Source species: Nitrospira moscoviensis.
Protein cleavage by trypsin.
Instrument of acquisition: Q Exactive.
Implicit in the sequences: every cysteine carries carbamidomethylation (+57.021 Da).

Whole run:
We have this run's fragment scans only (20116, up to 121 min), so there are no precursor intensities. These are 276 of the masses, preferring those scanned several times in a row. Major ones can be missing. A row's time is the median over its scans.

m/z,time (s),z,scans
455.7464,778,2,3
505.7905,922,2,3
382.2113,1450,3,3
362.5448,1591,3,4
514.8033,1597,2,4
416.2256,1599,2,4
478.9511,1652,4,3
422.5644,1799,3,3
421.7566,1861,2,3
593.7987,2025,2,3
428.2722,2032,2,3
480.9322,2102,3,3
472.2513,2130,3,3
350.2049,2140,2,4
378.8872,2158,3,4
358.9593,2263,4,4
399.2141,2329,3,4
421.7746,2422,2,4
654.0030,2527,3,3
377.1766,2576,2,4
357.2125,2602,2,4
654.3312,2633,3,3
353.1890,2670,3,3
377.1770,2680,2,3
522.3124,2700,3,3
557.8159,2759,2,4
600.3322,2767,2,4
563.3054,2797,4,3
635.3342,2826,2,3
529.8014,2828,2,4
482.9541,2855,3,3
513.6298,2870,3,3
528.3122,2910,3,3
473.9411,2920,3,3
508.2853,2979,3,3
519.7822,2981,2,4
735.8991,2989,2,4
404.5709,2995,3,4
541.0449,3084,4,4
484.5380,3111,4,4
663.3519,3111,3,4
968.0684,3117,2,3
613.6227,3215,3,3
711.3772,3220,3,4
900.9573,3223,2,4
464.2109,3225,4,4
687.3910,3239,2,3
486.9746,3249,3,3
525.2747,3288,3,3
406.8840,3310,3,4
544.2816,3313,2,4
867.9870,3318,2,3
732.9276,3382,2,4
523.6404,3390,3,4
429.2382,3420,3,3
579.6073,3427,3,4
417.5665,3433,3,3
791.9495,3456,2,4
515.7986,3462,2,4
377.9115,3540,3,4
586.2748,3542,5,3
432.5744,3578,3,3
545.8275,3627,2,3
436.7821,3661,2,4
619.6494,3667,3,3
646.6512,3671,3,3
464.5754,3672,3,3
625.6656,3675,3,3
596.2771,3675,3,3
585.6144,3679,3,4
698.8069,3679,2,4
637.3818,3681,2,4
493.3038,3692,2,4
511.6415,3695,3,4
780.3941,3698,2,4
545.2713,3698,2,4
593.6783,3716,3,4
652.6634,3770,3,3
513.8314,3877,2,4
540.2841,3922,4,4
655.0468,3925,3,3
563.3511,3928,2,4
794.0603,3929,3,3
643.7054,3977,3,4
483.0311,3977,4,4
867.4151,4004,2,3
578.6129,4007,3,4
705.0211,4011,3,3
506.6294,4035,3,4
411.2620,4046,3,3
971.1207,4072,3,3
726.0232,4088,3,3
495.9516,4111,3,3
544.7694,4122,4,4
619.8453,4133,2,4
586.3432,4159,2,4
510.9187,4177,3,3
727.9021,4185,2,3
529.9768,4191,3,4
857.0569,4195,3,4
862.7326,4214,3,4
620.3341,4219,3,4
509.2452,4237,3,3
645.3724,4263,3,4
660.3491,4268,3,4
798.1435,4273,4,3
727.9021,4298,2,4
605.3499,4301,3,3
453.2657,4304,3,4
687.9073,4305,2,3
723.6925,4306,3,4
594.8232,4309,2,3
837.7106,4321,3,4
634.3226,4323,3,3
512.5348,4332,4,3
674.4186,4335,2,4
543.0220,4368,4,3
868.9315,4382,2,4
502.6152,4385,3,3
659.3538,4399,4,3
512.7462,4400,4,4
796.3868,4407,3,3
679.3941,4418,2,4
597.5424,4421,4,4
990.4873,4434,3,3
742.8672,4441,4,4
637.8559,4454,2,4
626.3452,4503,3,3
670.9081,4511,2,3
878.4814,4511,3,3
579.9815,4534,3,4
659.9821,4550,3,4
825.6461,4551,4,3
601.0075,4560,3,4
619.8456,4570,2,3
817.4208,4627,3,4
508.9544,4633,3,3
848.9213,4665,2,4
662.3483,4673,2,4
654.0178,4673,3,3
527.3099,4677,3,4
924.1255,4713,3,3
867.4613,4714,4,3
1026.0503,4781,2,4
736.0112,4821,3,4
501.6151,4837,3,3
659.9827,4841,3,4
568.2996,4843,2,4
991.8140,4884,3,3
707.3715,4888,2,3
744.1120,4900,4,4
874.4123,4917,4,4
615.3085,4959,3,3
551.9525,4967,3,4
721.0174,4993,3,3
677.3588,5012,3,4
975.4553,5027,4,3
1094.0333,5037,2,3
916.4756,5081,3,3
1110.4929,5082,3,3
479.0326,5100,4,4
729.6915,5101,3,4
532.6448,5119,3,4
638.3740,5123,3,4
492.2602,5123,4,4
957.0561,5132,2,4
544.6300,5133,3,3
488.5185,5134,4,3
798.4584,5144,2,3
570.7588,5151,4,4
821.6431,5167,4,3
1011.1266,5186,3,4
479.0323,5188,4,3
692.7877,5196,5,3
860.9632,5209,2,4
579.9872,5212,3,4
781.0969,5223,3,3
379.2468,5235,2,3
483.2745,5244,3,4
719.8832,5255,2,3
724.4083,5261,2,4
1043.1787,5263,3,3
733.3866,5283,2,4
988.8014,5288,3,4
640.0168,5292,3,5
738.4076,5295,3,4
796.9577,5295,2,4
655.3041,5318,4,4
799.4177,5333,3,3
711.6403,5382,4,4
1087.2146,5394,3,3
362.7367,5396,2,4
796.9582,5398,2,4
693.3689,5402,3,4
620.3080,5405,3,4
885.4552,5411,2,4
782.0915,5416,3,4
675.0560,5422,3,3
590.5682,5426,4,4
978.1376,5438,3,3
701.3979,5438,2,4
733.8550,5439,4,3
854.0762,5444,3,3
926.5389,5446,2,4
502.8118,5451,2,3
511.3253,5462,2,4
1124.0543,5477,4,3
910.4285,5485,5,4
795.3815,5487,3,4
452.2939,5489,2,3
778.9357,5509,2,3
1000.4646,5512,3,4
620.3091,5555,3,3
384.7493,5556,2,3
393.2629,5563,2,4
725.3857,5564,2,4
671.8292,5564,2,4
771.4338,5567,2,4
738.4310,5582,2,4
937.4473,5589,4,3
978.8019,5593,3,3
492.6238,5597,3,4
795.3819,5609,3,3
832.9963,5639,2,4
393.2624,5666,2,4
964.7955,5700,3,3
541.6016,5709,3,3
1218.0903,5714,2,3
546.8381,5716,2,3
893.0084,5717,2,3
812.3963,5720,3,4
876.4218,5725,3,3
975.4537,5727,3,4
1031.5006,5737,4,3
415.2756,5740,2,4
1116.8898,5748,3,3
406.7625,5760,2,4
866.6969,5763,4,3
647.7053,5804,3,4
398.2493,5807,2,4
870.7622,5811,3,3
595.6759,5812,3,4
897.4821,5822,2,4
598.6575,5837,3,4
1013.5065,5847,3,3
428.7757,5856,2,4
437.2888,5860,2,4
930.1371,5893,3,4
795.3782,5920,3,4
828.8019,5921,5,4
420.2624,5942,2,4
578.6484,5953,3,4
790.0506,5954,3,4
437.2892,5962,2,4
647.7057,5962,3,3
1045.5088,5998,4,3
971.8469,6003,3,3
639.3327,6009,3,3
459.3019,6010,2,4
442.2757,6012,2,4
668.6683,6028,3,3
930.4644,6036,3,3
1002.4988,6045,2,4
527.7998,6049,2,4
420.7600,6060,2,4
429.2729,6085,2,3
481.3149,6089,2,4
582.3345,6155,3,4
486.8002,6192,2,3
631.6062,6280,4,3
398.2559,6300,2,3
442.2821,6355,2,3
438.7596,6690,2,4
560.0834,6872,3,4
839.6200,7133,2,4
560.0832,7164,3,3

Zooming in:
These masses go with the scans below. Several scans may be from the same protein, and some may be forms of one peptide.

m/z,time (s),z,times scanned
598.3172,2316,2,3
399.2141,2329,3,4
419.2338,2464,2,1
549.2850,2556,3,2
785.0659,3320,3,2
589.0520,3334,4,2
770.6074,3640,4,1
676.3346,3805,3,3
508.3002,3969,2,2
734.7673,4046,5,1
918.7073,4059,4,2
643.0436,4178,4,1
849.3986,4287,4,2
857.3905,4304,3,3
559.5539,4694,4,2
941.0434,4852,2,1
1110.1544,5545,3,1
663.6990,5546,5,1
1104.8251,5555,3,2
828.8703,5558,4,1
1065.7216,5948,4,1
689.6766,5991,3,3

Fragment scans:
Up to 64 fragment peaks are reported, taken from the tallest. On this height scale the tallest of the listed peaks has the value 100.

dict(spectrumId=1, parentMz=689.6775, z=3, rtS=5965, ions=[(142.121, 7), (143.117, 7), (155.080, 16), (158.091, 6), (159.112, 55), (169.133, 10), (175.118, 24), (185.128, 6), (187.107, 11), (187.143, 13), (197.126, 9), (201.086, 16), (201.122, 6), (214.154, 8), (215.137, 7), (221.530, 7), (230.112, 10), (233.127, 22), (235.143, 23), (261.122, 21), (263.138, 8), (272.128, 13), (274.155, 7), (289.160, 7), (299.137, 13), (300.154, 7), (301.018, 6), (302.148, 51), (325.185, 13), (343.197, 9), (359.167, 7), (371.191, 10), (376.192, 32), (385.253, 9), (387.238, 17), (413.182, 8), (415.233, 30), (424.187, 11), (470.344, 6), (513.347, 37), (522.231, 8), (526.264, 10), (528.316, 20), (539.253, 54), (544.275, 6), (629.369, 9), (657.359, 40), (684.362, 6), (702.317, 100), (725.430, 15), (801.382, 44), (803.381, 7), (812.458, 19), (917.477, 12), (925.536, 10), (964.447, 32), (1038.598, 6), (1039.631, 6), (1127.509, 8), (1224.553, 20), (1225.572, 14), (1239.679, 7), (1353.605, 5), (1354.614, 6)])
Proposed peptide: SVPGFLIEPYYVYYSNR 99%
From: Alginate export domain-containing protein (NITMOv2_4425, A0A0K2GIM6)
Labelled peaks:
  155.080 int(PG)
  158.091 y1-NH3
  159.112 a2
  169.133 int(VP-CO)
  175.118 y1
  187.107 b2
  197.126 int(VP)
  235.143 int(YV-CO)
  261.122 y4-H2O^2+
  263.138 int(YV)
  289.160 y2
  302.148 int(PGF)
  359.167 y3-NH3
  376.192 y3
  415.233 int(PGFL)
  424.187 int(PYY)
  522.231 y4-NH3
  528.316 int(PGFLI)
  539.253 y4
  657.359 int(PGFLIE)
  702.317 y5
  801.382 y6
  964.447 y7
  1127.509 y8
  1224.553 y9
  1353.605 y10
  1354.614 y10 isotope
Probably mixed in: LTQIAEAVEALISPDPLRK, charge 3, m/z 688.73; its peaks: b2 215.137, b3 343.197, y4 513.347, y6 725.430, y7 812.458, y8 925.536

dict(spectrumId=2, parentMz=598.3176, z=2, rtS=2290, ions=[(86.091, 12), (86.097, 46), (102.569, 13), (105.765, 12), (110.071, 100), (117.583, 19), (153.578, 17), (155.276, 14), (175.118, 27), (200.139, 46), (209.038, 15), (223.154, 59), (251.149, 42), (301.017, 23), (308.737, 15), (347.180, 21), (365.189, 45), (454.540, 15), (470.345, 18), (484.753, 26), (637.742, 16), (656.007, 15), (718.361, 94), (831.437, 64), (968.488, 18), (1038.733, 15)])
Proposed peptide: NLHINAWATR 90%
From: Alginate export domain-containing protein (NITMOv2_4425, A0A0K2GIM6)
Labelled peaks:
  86.097 imm(L/I)
  110.071 imm(H)
  175.118 y1
  200.139 a2
  223.154 int(LH-CO)
  251.149 int(LH)
  347.180 b3-H2O
  365.189 b3
  484.753 y8^2+
  718.361 y6
  831.437 y7
  968.488 y8

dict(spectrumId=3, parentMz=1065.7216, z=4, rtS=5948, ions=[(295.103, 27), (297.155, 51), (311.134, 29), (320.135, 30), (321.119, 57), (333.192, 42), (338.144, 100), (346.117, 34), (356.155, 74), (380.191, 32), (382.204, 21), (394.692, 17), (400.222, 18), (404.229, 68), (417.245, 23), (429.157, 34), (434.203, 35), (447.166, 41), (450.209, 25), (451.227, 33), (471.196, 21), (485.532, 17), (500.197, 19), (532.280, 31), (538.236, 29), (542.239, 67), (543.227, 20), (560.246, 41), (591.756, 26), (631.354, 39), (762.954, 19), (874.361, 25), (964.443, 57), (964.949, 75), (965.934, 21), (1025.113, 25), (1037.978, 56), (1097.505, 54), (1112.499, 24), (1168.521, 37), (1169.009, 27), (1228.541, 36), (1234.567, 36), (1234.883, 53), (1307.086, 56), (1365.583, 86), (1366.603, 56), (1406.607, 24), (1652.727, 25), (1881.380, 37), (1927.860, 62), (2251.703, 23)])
Proposed peptide: ANCTLPGAATGCSTANTFENFFPTNHIHMGYMDVQAWK 90%
From: Alginate export domain-containing protein (NITMOv2_4425, A0A0K2GIM6)
Labelled peaks:
  297.155 int(PGAA)
  333.192 y2
  346.117 b3
  404.229 y3
  429.157 b4-H2O
  434.203 int(ANTF)
  447.166 b4
  450.209 int(PTNH)
  532.280 y4
  542.239 b5-H2O
  543.227 b5-NH3
  560.246 b5
  631.354 y5
  964.443 y16^2+
  964.949 y16^2+ isotope
  1037.978 y17^2+
  1097.505 y9
  1168.521 y19^2+
  1228.541 y10
  1365.583 y11
  1927.860 y16

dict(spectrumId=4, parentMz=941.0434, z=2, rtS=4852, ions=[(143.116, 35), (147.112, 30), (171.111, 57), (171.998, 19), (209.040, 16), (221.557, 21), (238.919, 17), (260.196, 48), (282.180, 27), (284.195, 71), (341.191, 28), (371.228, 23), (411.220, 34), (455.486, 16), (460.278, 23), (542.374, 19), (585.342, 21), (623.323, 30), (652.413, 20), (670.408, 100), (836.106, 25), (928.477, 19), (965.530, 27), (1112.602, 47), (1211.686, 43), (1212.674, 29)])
Proposed peptide: AVILSSGSHLFVPLAELK 90%
From: Sigma-54 dependent transcriptional regulator (NITMOv2_0015, A0A0K2G6I8)
Labelled peaks:
  143.116 a2
  147.112 y1
  171.111 b2
  260.196 y2
  282.180 int(PLA)
  284.195 b3
  371.228 y3-H2O
  411.220 int(PLAE)
  460.278 y4
  670.408 y6
  965.530 b10
  1112.602 b11
  1211.686 b12

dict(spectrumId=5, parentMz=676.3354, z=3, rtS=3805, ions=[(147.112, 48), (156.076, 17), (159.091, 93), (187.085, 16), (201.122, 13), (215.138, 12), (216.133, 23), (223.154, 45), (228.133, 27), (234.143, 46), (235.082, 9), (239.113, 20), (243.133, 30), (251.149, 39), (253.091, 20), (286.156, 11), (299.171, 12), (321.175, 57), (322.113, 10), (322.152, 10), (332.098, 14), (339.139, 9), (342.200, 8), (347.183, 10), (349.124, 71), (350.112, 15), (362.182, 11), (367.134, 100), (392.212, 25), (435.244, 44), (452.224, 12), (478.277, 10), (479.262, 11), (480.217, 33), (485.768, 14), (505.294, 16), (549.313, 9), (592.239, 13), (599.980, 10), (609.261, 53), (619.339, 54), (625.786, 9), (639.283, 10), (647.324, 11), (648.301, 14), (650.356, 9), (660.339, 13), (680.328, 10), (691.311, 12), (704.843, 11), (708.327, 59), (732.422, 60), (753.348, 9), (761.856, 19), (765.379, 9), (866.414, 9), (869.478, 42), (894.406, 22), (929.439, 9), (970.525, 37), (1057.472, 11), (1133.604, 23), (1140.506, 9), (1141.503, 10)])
Proposed peptide: NDHIEVWYTHLNLASSK 99%
From: Alginate export domain-containing protein (NITMOv2_4425, A0A0K2GIM6)
Labelled peaks:
  147.112 y1
  159.091 imm(W)
  215.138 int(IE-CO)
  216.133 y2-H2O
  223.154 int(HI-CO)
  228.133 int(LN)
  234.143 y2
  239.113 int(TH)
  243.133 int(IE)
  251.149 int(HI)
  253.091 int(DH)
  286.156 int(VW)
  299.171 int(NLA)
  321.175 y3
  339.139 a3
  342.200 int(IEV)
  349.124 b3-H2O
  350.112 b3-NH3
  367.134 b3
  392.212 y4
  435.244 y8^2+
  452.224 a4
  478.277 int(HLNL)
  479.262 int(HIEV)
  480.217 b4
  485.768 y9^2+
  505.294 y5
  592.239 b5-NH3
  599.980 y15^3+
  609.261 b5
  619.339 y6
  639.283 b10-H2O^2+
  660.339 y11^2+
  708.327 b6
  732.422 y7
  753.348 b12-NH3^2+
  761.856 b12^2+
  765.379 y13-H2O^2+
  866.414 a7
  869.478 y8
  894.406 b7
  970.525 y9
  1057.472 b8
  1140.506 b9-H2O
  1141.503 b9-NH3

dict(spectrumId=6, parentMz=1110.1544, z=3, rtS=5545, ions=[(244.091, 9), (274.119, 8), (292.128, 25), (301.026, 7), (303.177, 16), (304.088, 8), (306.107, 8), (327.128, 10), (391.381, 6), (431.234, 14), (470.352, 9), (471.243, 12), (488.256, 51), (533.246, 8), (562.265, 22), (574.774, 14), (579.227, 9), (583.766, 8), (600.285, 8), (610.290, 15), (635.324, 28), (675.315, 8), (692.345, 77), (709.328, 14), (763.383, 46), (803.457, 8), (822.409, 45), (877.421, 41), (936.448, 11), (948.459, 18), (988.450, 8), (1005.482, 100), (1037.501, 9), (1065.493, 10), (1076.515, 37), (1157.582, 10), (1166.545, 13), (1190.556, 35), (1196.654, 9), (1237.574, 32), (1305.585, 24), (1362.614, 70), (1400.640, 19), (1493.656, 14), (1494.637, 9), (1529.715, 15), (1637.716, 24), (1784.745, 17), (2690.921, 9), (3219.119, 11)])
Proposed peptide: KGNFDFINETAYQFGSM(ox)GDNAGANAGFGQQR 99%
From: Alginate export domain-containing protein (NITMOv2_4425, A0A0K2GIM6)
Labelled peaks:
  244.091 int(NE)
  292.128 int(YQ)
  303.177 y2
  431.234 y3
  488.256 y4
  533.246 b9^2+
  562.265 b5
  574.774 b10-H2O^2+
  583.766 b10^2+
  610.290 b11-H2O^2+
  635.324 y5
  675.315 y6-NH3
  692.345 y6
  709.328 b6
  763.383 y7
  822.409 b7
  877.421 y8
  936.448 b8
  948.459 y9
  988.450 y10-NH3
  1005.482 y10
  1037.501 a9
  1065.493 b9
  1076.515 y11
  1166.545 b10
  1190.556 y12
  1237.574 b11
  1305.585 y13
  1362.614 y14
  1400.640 b12

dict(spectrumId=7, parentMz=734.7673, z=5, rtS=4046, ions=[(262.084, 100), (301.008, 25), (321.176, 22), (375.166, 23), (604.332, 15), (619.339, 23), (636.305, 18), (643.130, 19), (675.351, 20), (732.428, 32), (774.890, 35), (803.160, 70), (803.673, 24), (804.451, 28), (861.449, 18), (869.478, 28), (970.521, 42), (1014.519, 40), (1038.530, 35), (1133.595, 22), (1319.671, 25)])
Against scan 5, the neutral mass is about 1642.82 Da heavier. Shared peaks include scan 5's y3, y6, y7, y8 and y9.
Proposed peptide: NM(ox)LSPAANFQARPTKNDHIEVWYTHLNLASSK 90%
From: Alginate export domain-containing protein (NITMOv2_4425, A0A0K2GIM6)
Labelled peaks:
  262.084 b2
  321.176 y3
  375.166 b3
  619.339 y6
  732.428 y7
  869.478 y8
  970.521 y9
  1133.595 y10
  1319.671 y11

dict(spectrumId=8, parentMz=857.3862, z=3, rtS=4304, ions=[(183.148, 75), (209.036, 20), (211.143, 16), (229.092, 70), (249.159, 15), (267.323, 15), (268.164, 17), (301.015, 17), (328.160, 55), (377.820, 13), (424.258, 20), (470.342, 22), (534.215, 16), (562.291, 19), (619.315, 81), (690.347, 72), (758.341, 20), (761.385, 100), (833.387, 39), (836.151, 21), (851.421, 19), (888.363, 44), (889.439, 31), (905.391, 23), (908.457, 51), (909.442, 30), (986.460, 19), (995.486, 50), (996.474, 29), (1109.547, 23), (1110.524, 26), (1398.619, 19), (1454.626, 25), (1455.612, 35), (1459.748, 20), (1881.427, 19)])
Proposed peptide: NNVCFGGGVPIGGACN(deam)SFAAGTATNR 90%
From: Alginate export domain-containing protein (NITMOv2_4425, A0A0K2GIM6)
Labelled peaks:
  183.148 int(PI-CO)
  211.143 int(PI)
  229.092 b2
  268.164 int(PIG)
  328.160 b3
  562.291 y5
  619.315 y6
  690.347 y7
  761.385 y8
  833.387 y17^2+
  888.363 b9-NH3
  905.391 b9
  908.457 y9
  995.486 y10
  1110.524 y11
  1398.619 y14
  1455.612 y15

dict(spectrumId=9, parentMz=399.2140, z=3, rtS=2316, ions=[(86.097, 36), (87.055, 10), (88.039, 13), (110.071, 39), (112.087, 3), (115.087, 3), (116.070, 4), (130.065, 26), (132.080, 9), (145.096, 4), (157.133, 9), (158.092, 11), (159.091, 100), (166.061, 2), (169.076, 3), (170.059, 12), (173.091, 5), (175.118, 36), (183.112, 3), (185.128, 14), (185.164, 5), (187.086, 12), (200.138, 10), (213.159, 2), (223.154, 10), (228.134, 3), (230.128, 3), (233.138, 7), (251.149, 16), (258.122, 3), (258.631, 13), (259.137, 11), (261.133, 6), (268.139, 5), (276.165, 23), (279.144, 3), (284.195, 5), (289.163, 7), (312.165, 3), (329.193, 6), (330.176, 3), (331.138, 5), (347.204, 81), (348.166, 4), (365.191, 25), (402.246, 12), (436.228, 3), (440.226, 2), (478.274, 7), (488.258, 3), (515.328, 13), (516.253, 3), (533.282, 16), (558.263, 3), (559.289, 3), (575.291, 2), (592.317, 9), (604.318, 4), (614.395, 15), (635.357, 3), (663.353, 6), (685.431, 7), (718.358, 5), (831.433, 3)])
Same neutral mass as scan 2, at another charge and at about the same time. Recurring here: that scan's b3, y1 and y6.
Proposed peptide: NLHINAWATR 99%
From: Alginate export domain-containing protein (NITMOv2_4425, A0A0K2GIM6)
Labelled peaks:
  86.097 imm(L/I)
  87.055 a1
  110.071 imm(H)
  112.087 imm(R-NH3)
  145.096 int(AT-CO)
  158.092 y1-NH3
  159.091 imm(W)
  173.091 int(AT)
  175.118 y1
  200.138 a2
  223.154 int(LH-CO)
  228.134 b2
  230.128 int(AW-CO)
  251.149 int(LH)
  258.122 int(AW)
  258.631 y4-NH3^2+
  259.137 y2-NH3
  276.165 y2
  329.193 y3-H2O
  330.176 y3-NH3
  347.204 y3
  348.166 b3-NH3
  365.191 b3
  436.228 int(HINA)
  478.274 b4
  516.253 y4-NH3
  533.282 y4
  575.291 b5-NH3
  592.317 b5
  604.318 y5
  635.357 a6
  663.353 b6
  718.358 y6

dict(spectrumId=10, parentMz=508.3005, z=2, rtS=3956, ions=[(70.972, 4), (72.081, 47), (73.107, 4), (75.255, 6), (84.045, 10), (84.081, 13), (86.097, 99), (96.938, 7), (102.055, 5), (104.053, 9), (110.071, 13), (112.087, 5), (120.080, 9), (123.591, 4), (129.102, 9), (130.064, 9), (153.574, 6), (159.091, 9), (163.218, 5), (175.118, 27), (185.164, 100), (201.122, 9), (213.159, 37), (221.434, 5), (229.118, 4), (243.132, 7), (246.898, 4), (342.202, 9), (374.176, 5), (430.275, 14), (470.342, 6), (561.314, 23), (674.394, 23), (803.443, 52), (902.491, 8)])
Proposed peptide: LVELMAALR 99%
From: Nucleoside triphosphate pyrophosphohydrolase (mazG, A0A0K2G994)
Labelled peaks:
  72.081 imm(V)
  84.045 imm(E-H2O)
  86.097 imm(L/I)
  102.055 imm(E)
  104.053 imm(M)
  112.087 imm(R-NH3)
  175.118 y1
  185.164 a2
  201.122 int(VE-CO)
  213.159 b2
  229.118 int(VE)
  243.132 int(EL)
  342.202 b3
  430.275 y4
  561.314 y5
  674.394 y6
  803.443 y7

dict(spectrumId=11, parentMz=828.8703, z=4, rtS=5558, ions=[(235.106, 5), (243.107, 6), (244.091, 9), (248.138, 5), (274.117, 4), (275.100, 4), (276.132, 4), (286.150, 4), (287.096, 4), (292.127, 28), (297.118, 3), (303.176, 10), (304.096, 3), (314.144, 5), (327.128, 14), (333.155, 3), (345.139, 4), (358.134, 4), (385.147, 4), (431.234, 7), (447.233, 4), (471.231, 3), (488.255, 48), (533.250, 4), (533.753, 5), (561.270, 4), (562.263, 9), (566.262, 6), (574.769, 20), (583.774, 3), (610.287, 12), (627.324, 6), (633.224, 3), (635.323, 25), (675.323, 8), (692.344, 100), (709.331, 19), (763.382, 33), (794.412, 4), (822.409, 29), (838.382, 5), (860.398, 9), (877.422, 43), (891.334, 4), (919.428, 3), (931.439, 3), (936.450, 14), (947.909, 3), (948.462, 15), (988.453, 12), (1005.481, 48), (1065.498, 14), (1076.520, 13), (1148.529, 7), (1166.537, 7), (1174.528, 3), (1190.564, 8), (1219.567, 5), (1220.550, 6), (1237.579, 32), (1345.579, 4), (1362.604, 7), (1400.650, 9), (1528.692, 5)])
Relative to scan 6, this peptide measures about 15.99 Da lighter. Recurring here: that scan's y6, y7, y8, y9, y10, y11, y12 and y14.
Proposed peptide: KGNFDFINETAYQFGSMGDNAGANAGFGQQR 99%
From: Alginate export domain-containing protein (NITMOv2_4425, A0A0K2GIM6)
Labelled peaks:
  235.106 int(AY)
  243.107 int(NAG)
  244.091 int(NE)
  248.138 int(QF-CO)
  276.132 int(QF)
  286.150 y2-NH3
  287.096 int(GDN)
  292.127 int(YQ)
  303.176 y2
  304.096 int(MGD)
  314.144 int(GQQ)
  327.128 int(NET-H2O)
  333.155 int(QFG)
  345.139 int(NET)
  358.134 int(GDNA)
  431.234 y3
  447.233 b4
  471.231 y4-NH3
  488.255 y4
  533.250 b9^2+
  533.753 b9^2+ isotope
  562.263 b5
  574.769 b10-H2O^2+
  583.774 b10^2+
  610.287 b11-H2O^2+
  635.323 y5
  675.323 y6-NH3
  692.344 y6
  709.331 b6
  763.382 y7
  794.412 a7
  822.409 b7
  838.382 b14^2+
  860.398 y8-NH3
  877.422 y8
  919.428 b8-NH3
  931.439 y9-NH3
  936.450 b8
  947.909 y19-H2O^2+
  948.462 y9
  988.453 y10-NH3
  1005.481 y10
  1065.498 b9
  1076.520 y11
  1148.529 b10-H2O
  1166.537 b10
  1190.564 y12
  1219.567 b11-H2O
  1220.550 b11-NH3
  1237.579 b11
  1345.579 y14-NH3
  1362.604 y14
  1400.650 b12
  1528.692 b13

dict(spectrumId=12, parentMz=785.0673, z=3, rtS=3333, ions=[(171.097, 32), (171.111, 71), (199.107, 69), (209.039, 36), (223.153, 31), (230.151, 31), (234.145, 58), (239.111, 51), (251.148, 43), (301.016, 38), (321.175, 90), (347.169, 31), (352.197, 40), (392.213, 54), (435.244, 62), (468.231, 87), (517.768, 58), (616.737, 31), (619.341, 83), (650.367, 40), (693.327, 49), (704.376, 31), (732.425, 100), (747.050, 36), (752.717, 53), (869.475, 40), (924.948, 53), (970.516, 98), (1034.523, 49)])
Against scan 5, this peptide measures about 326.20 Da heavier. The peaks in common include scan 5's y2, y3, y4, y6, y7, y8, y8^2+ and y9. Shifted by that mass, divided by the ion's charge: scan 5's b3 to 693.327 (b6 here), b6 to 1034.523 (b9 here), b12^2+ to 924.948 (b15^2+ here).
Proposed peptide: PTKNDHIEVWYTHLNLASSK 99%
From: Alginate export domain-containing protein (NITMOv2_4425, A0A0K2GIM6)
Labelled peaks:
  171.111 a2
  199.107 b2
  223.153 int(HI-CO)
  230.151 int(TK)
  234.145 y2
  239.111 int(TH)
  251.148 int(HI)
  321.175 y3
  347.169 b6^2+
  352.197 int(THL)
  392.213 y4
  435.244 y8^2+
  468.231 b8^2+
  517.768 b9^2+
  619.341 y6
  693.327 b6
  732.425 y7
  752.717 y19^3+
  869.475 y8
  924.948 b15^2+
  970.516 y9
  1034.523 b9

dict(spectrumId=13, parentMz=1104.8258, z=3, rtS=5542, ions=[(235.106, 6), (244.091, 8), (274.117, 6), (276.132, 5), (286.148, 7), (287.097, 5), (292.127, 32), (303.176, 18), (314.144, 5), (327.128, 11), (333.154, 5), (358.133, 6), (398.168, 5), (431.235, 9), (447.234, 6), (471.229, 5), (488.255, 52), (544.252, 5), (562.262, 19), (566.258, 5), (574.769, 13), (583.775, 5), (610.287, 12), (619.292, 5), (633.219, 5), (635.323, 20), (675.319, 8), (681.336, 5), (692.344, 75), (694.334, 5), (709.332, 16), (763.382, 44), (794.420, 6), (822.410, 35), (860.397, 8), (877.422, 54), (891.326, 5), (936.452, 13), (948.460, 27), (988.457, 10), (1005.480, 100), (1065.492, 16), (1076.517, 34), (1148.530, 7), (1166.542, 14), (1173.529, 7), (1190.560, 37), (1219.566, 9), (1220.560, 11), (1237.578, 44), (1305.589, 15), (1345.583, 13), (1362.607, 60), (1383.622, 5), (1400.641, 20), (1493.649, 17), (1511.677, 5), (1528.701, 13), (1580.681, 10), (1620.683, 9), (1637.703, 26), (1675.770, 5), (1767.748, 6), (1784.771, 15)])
The same neutral mass as scan 11, at another charge and at about the same time. The peaks in common include scan 11's y6, y7, y8, y9, y10, y11, y12 and y14.
Proposed peptide: KGNFDFINETAYQFGSMGDNAGANAGFGQQR 99%
From: Alginate export domain-containing protein (NITMOv2_4425, A0A0K2GIM6)
Labelled peaks:
  235.106 int(AY)
  244.091 int(NE)
  276.132 int(QF)
  286.148 y2-NH3
  287.097 int(GDN)
  292.127 int(YQ)
  303.176 y2
  314.144 int(GQQ)
  333.154 int(QFG)
  358.133 int(GDNA)
  431.235 y3
  447.234 b4
  471.229 y4-NH3
  488.255 y4
  544.252 b5-H2O
  562.262 b5
  574.769 b10-H2O^2+
  583.775 b10^2+
  610.287 b11-H2O^2+
  619.292 b11^2+
  635.323 y5
  675.319 y6-NH3
  681.336 a6
  692.344 y6
  709.332 b6
  763.382 y7
  794.420 a7
  822.410 b7
  860.397 y8-NH3
  877.422 y8
  936.452 b8
  948.460 y9
  988.457 y10-NH3
  1005.480 y10
  1065.492 b9
  1076.517 y11
  1148.530 b10-H2O
  1166.542 b10
  1173.529 y12-NH3
  1190.560 y12
  1219.566 b11-H2O
  1220.560 b11-NH3
  1237.578 b11
  1305.589 y13
  1345.583 y14-NH3
  1362.607 y14
  1383.622 b12-NH3
  1400.641 b12
  1493.649 y15
  1511.677 b13-NH3
  1528.701 b13
  1580.681 y16
  1620.683 y17-NH3
  1637.703 y17
  1675.770 b14
  1767.748 y18-NH3
  1784.771 y18

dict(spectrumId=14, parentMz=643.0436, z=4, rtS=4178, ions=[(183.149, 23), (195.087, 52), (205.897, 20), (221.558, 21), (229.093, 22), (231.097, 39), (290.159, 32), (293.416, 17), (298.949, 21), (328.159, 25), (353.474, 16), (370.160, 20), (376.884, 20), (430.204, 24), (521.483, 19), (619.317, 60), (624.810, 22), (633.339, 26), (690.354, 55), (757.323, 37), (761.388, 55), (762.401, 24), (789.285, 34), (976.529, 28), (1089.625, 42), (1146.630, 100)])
Compared with scan 8, this peptide measures about 0.99 Da lighter. Recurring here: scan 8's b2, b3, y6, y7 and y8.
Proposed peptide: NNVCFGGGVPIGGACNSFAAGTATNR 60%; alternatively other 40%
From: Alginate export domain-containing protein (NITMOv2_4425, A0A0K2GIM6), if the peptide is right
Labelled peaks:
  229.093 b2
  328.159 b3
  619.317 y6
  690.354 y7
  761.388 y8

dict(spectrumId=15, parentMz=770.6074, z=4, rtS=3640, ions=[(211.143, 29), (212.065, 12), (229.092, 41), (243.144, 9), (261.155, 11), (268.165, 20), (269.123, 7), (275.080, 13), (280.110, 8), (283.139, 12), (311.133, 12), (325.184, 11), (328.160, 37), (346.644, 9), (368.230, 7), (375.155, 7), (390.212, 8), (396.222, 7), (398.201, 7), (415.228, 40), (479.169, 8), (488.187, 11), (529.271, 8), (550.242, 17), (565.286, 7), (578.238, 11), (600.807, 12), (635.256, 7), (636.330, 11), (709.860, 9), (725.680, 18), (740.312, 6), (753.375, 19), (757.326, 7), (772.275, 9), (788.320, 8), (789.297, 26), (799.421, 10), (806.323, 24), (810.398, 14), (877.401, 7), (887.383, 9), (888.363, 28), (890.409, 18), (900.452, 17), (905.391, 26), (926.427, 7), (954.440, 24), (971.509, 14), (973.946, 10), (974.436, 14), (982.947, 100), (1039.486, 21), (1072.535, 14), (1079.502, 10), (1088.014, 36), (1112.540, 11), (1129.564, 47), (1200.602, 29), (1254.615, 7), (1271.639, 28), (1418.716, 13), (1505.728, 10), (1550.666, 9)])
Compared with scan 8, this peptide measures about 509.26 Da heavier. The peaks in common include that scan's b2, b3 and b9. Moved by the same mass, divided by the ion's charge: that scan's y17^2+ to 1088.014 (y22^2+ here).
Proposed peptide: NNVCFGGGVPIGGACNSFAAGTATNRNPGNK 99%
From: Alginate export domain-containing protein (NITMOv2_4425, A0A0K2GIM6)
Labelled peaks:
  211.143 int(PI)
  212.065 b2-NH3
  229.092 b2
  243.144 y2-H2O
  261.155 y2
  268.165 int(PIG)
  269.123 int(NPG)
  275.080 int(CN)
  311.133 b3-NH3
  325.184 int(PIGG)
  328.160 b3
  396.222 int(PIGGA)
  398.201 y4-NH3
  415.228 y4
  488.187 b4
  529.271 y5
  565.286 y11^2+
  600.807 y12^2+
  635.256 b5
  636.330 y13^2+
  709.860 y14^2+
  725.680 y22^3+
  753.375 y15^2+
  788.320 b8-H2O
  789.297 b8-NH3
  799.421 y7
  806.323 b8
  810.398 y16^2+
  877.401 a9
  887.383 b9-H2O
  888.363 b9-NH3
  890.409 y17^2+
  900.452 y8
  905.391 b9
  954.440 y19^2+
  971.509 y9
  973.946 y20-H2O^2+
  974.436 y20-NH3^2+
  982.947 y20^2+
  1039.486 y21^2+
  1072.535 y10
  1079.502 y22-NH3^2+
  1088.014 y22^2+
  1112.540 y11-NH3
  1129.564 y11
  1200.602 y12
  1254.615 y13-NH3
  1271.639 y13
  1418.716 y14
  1505.728 y15

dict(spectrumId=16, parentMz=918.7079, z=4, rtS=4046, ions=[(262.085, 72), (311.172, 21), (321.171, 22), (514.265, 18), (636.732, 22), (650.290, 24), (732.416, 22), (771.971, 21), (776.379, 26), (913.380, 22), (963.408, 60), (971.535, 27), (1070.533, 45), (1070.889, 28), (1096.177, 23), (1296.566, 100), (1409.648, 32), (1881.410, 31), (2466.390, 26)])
Proposed peptide: NM(ox)LSPAANFQARPTKNDHIEVWYTHLNLASSK with an M+2 precursor 50%; alternatively other 50%
From: Alginate export domain-containing protein (NITMOv2_4425, A0A0K2GIM6), if the peptide is right
Labelled peaks:
  262.085 b2
  311.172 b3-CH4SO
  321.171 y3
  732.416 y7

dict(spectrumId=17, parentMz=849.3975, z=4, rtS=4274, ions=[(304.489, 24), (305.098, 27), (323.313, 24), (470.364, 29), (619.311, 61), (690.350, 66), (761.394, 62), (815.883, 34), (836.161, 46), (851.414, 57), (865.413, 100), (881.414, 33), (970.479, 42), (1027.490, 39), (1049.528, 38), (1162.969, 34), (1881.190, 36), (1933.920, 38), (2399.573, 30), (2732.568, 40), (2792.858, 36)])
Proposed peptide: VRPEWRN(deam)NVCFGGGVPIGGACNSFAAGTATNR with an M+1 precursor 30%; alternatively VRPEWRNN(deam)VCFGGGVPIGGACNSFAAGTATNR with an M+1 precursor 30%; alternatively other 40%
From: Alginate export domain-containing protein (NITMOv2_4425, A0A0K2GIM6), if the peptide is right
Labelled peaks under the best match:
  619.311 y6
  690.350 y7
  761.394 y8
  815.883 b14^2+
  865.413 b15^2+
  970.479 b17^2+
  1027.490 b19^2+

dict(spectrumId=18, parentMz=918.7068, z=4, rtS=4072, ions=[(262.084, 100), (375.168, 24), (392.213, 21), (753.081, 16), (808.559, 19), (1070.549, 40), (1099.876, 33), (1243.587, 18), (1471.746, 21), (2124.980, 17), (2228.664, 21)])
Proposed peptide: NM(ox)LSPAANFQARPTKNDHIEVWYTHLNLASSK with an M+2 precursor 40%; alternatively NM(ox)LSPAANFQARPTKN(deam)DHIEVWYTHLNLASSK with an M+1 precursor 5%; alternatively NM(ox)LSPAAN(deam)FQARPTKNDHIEVWYTHLNLASSK with an M+1 precursor 5%; alternatively NM(ox)LSPAANFQARPTKNDHIEVWYTHLN(deam)LASSK with an M+1 precursor 5%; alternatively other 45%
Either deamidation, or the instrument picked a heavier isotope.
From: Alginate export domain-containing protein (NITMOv2_4425, A0A0K2GIM6), if the peptide is right
Labelled peaks under the best match:
  262.084 b2
  375.168 b3
  392.213 y4

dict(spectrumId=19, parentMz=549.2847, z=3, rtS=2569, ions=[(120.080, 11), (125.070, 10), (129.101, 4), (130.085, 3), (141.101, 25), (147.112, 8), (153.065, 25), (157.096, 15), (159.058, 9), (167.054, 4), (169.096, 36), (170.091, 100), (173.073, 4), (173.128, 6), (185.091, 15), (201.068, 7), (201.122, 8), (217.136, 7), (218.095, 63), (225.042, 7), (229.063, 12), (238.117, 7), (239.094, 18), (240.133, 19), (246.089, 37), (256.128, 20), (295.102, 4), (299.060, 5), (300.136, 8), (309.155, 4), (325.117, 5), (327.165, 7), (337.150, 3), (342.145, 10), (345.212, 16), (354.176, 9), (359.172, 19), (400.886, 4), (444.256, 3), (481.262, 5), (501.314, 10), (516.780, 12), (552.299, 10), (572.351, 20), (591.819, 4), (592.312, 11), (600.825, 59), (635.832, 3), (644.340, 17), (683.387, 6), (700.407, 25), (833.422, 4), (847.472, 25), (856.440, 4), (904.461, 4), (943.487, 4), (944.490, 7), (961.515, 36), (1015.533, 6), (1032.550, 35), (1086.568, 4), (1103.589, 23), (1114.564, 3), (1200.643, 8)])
Proposed peptide: NMLSPAANFQARPTK 99%
From: Alginate export domain-containing protein (NITMOv2_4425, A0A0K2GIM6)
Labelled peaks:
  120.080 imm(F)
  129.101 y1-H2O
  130.085 y1-NH3
  141.101 int(PA-CO)
  147.112 y1
  157.096 int(SP-CO)
  169.096 int(PA)
  173.128 int(LS-CO)
  185.091 int(SP)
  201.122 int(LS)
  218.095 a2
  229.063 b2-NH3
  238.117 int(SPA-H2O)
  240.133 int(PAA)
  246.089 b2
  256.128 int(SPA)
  327.165 int(SPAA)
  342.145 b3-NH3
  345.212 y3
  354.176 int(PAAN)
  359.172 b3
  481.262 y8^2+
  501.314 y4
  516.780 y9^2+
  552.299 y10^2+
  572.351 y5
  591.819 y11-H2O^2+
  592.312 y11-NH3^2+
  600.825 y11^2+
  635.832 y12-NH3^2+
  644.340 y12^2+
  700.407 y6
  847.472 y7
  944.490 y8-NH3
  961.515 y8
  1015.533 y9-NH3
  1032.550 y9
  1086.568 y10-NH3
  1103.589 y10
  1200.643 y11

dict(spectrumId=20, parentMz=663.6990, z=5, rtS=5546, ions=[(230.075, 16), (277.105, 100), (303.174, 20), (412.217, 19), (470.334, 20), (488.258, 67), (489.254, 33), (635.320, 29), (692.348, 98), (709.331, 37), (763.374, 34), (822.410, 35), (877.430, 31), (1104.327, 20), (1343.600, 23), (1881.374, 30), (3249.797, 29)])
Proposed peptide: KGNFDFINETAYQFGSMGDNAGANAGFGQQR with an M+2 precursor 80%; alternatively other 20%
From: Alginate export domain-containing protein (NITMOv2_4425, A0A0K2GIM6), if the peptide is right
Labelled peaks:
  230.075 int(DN)
  303.174 y2
  488.258 y4
  635.320 y5
  692.348 y6
  709.331 b6
  763.374 y7
  822.410 b7
  877.430 y8

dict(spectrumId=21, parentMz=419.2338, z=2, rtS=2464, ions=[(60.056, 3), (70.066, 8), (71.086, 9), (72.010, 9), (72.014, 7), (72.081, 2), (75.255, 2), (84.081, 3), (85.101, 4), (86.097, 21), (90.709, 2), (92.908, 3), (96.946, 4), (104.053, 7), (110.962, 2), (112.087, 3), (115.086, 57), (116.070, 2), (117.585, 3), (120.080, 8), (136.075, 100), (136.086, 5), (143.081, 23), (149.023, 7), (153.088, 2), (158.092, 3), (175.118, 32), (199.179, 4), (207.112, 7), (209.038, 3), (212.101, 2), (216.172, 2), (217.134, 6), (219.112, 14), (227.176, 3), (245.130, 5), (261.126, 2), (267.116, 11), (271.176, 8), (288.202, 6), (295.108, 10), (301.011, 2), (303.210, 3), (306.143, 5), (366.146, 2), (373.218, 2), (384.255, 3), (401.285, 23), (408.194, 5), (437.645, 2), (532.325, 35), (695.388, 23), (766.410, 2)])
Proposed peptide: AAYMLIR 99%
From: Alginate export domain-containing protein (NITMOv2_4425, A0A0K2GIM6)
Labelled peaks:
  86.097 imm(L/I)
  104.053 imm(M)
  112.087 imm(R-NH3)
  115.086 a2
  136.075 imm(Y)
  143.081 b2
  158.092 y1-NH3
  175.118 y1
  199.179 int(LI-CO)
  217.134 int(ML-CO)
  227.176 int(LI)
  245.130 int(ML)
  267.116 int(YM-CO)
  271.176 y2-NH3
  288.202 y2
  295.108 int(YM)
  306.143 b3
  366.146 int(AYM)
  384.255 y3-NH3
  401.285 y3
  408.194 int(YML)
  532.325 y4
  695.388 y5

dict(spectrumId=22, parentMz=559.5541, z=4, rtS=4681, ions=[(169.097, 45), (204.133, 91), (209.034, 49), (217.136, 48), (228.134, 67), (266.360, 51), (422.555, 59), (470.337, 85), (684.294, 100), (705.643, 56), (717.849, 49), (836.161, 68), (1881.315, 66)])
Proposed peptide: no peptide assigned

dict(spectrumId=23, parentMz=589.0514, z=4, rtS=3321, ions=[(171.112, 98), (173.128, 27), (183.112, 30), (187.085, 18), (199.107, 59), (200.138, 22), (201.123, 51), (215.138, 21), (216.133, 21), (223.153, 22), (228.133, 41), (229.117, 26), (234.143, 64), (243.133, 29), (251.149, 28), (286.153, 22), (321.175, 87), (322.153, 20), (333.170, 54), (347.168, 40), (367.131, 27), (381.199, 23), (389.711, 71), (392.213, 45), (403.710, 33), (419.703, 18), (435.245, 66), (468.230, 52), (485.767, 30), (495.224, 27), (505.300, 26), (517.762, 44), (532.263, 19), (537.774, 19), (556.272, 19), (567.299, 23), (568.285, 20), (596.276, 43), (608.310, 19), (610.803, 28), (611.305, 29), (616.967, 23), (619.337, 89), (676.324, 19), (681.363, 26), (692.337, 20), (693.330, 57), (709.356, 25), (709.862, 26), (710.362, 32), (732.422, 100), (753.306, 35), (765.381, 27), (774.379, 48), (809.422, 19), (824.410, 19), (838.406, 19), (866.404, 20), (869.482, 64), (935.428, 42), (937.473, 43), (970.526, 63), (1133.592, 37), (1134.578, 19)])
Same neutral mass as scan 12, in a different charge state and at about the same time. The peaks in common include that scan's y2, y3, y4, y6, y7, y8, y8^2+ and y9.
Proposed peptide: PTKNDHIEVWYTHLNLASSK 99%
From: Alginate export domain-containing protein (NITMOv2_4425, A0A0K2GIM6)
Labelled peaks:
  171.112 a2
  199.107 b2
  200.138 int(LN-CO)
  201.123 int(EV-CO)
  215.138 int(IE-CO)
  216.133 y2-H2O
  223.153 int(HI-CO)
  228.133 int(LN)
  229.117 int(EV)
  234.143 y2
  243.133 int(IE)
  251.149 int(HI)
  286.153 int(VW)
  321.175 y3
  347.168 b6^2+
  367.131 int(NDH)
  392.213 y4
  403.710 b7^2+
  435.245 y8^2+
  468.230 b8^2+
  485.767 y9^2+
  505.300 y5
  517.762 b9^2+
  556.272 b5
  567.299 y10^2+
  610.803 b10^2+
  611.305 b10^2+ isotope
  616.967 b15^3+
  619.337 y6
  692.337 b11^2+
  693.330 b6
  732.422 y7
  765.381 y13-H2O^2+
  869.482 y8
  970.526 y9
  1133.592 y10

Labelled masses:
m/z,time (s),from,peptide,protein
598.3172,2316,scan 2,NLHINAWATR,Alginate export domain-containing protein (A0A0K2GIM6)
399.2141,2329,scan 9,NLHINAWATR,Alginate export domain-containing protein (A0A0K2GIM6)
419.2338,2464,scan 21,AAYMLIR,Alginate export domain-containing protein (A0A0K2GIM6)
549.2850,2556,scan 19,NMLSPAANFQARPTK,Alginate export domain-containing protein (A0A0K2GIM6)
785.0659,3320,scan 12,PTKNDHIEVWYTHLNLASSK,Alginate export domain-containing protein (A0A0K2GIM6)
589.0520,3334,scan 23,PTKNDHIEVWYTHLNLASSK,Alginate export domain-containing protein (A0A0K2GIM6)
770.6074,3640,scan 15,NNVCFGGGVPIGGACNSFAAGTATNRNPGNK,Alginate export domain-containing protein (A0A0K2GIM6)
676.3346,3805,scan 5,NDHIEVWYTHLNLASSK,Alginate export domain-containing protein (A0A0K2GIM6)
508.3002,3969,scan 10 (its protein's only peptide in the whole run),LVELMAALR,mazG (rests on one peptide)
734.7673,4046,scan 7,NM(ox)LSPAANFQARPTKNDHIEVWYTHLNLASSK,Alginate export domain-containing protein (A0A0K2GIM6)
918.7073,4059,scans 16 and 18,NM(ox)LSPAANFQARPTKNDHIEVWYTHLNLASSK with an M+2 precursor (uncertain),"Alginate export domain-containing protein (A0A0K2GIM6), if the peptide is right"
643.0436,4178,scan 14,NNVCFGGGVPIGGACNSFAAGTATNR (uncertain),"Alginate export domain-containing protein (A0A0K2GIM6), if the peptide is right"
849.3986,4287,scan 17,VRPEWRN(deam)NVCFGGGVPIGGACNSFAAGTATNR with an M+1 precursor (only a guess),"Alginate export domain-containing protein (A0A0K2GIM6), if the peptide is right"
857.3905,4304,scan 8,NNVCFGGGVPIGGACN(deam)SFAAGTATNR,Alginate export domain-containing protein (A0A0K2GIM6)
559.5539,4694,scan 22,unknown,-
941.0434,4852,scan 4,AVILSSGSHLFVPLAELK,Sigma-54 dependent transcriptional regulator (A0A0K2G6I8)
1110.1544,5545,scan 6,KGNFDFINETAYQFGSM(ox)GDNAGANAGFGQQR,Alginate export domain-containing protein (A0A0K2GIM6)
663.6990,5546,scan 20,KGNFDFINETAYQFGSMGDNAGANAGFGQQR with an M+2 precursor (uncertain),"Alginate export domain-containing protein (A0A0K2GIM6), if the peptide is right"
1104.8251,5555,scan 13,KGNFDFINETAYQFGSMGDNAGANAGFGQQR,Alginate export domain-containing protein (A0A0K2GIM6)
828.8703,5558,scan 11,KGNFDFINETAYQFGSMGDNAGANAGFGQQR,Alginate export domain-containing protein (A0A0K2GIM6)
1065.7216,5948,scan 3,ANCTLPGAATGCSTANTFENFFPTNHIHMGYMDVQAWK,Alginate export domain-containing protein (A0A0K2GIM6)
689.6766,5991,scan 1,SVPGFLIEPYYVYYSNR,Alginate export domain-containing protein (A0A0K2GIM6)

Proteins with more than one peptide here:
- Scans 1, 2, 3, 5, 6, 7, 8, 9, 11, 12, 13, 15, 19, 21 and 23: 11 peptides of Alginate export domain-containing protein (NITMOv2_4425, A0A0K2GIM6). These scans cover residues 91-121, 199-205, 306-322, 354-394 and 423-492 of its 568 residues. Scans 14, 16, 17, 18 and 20 may belong here too.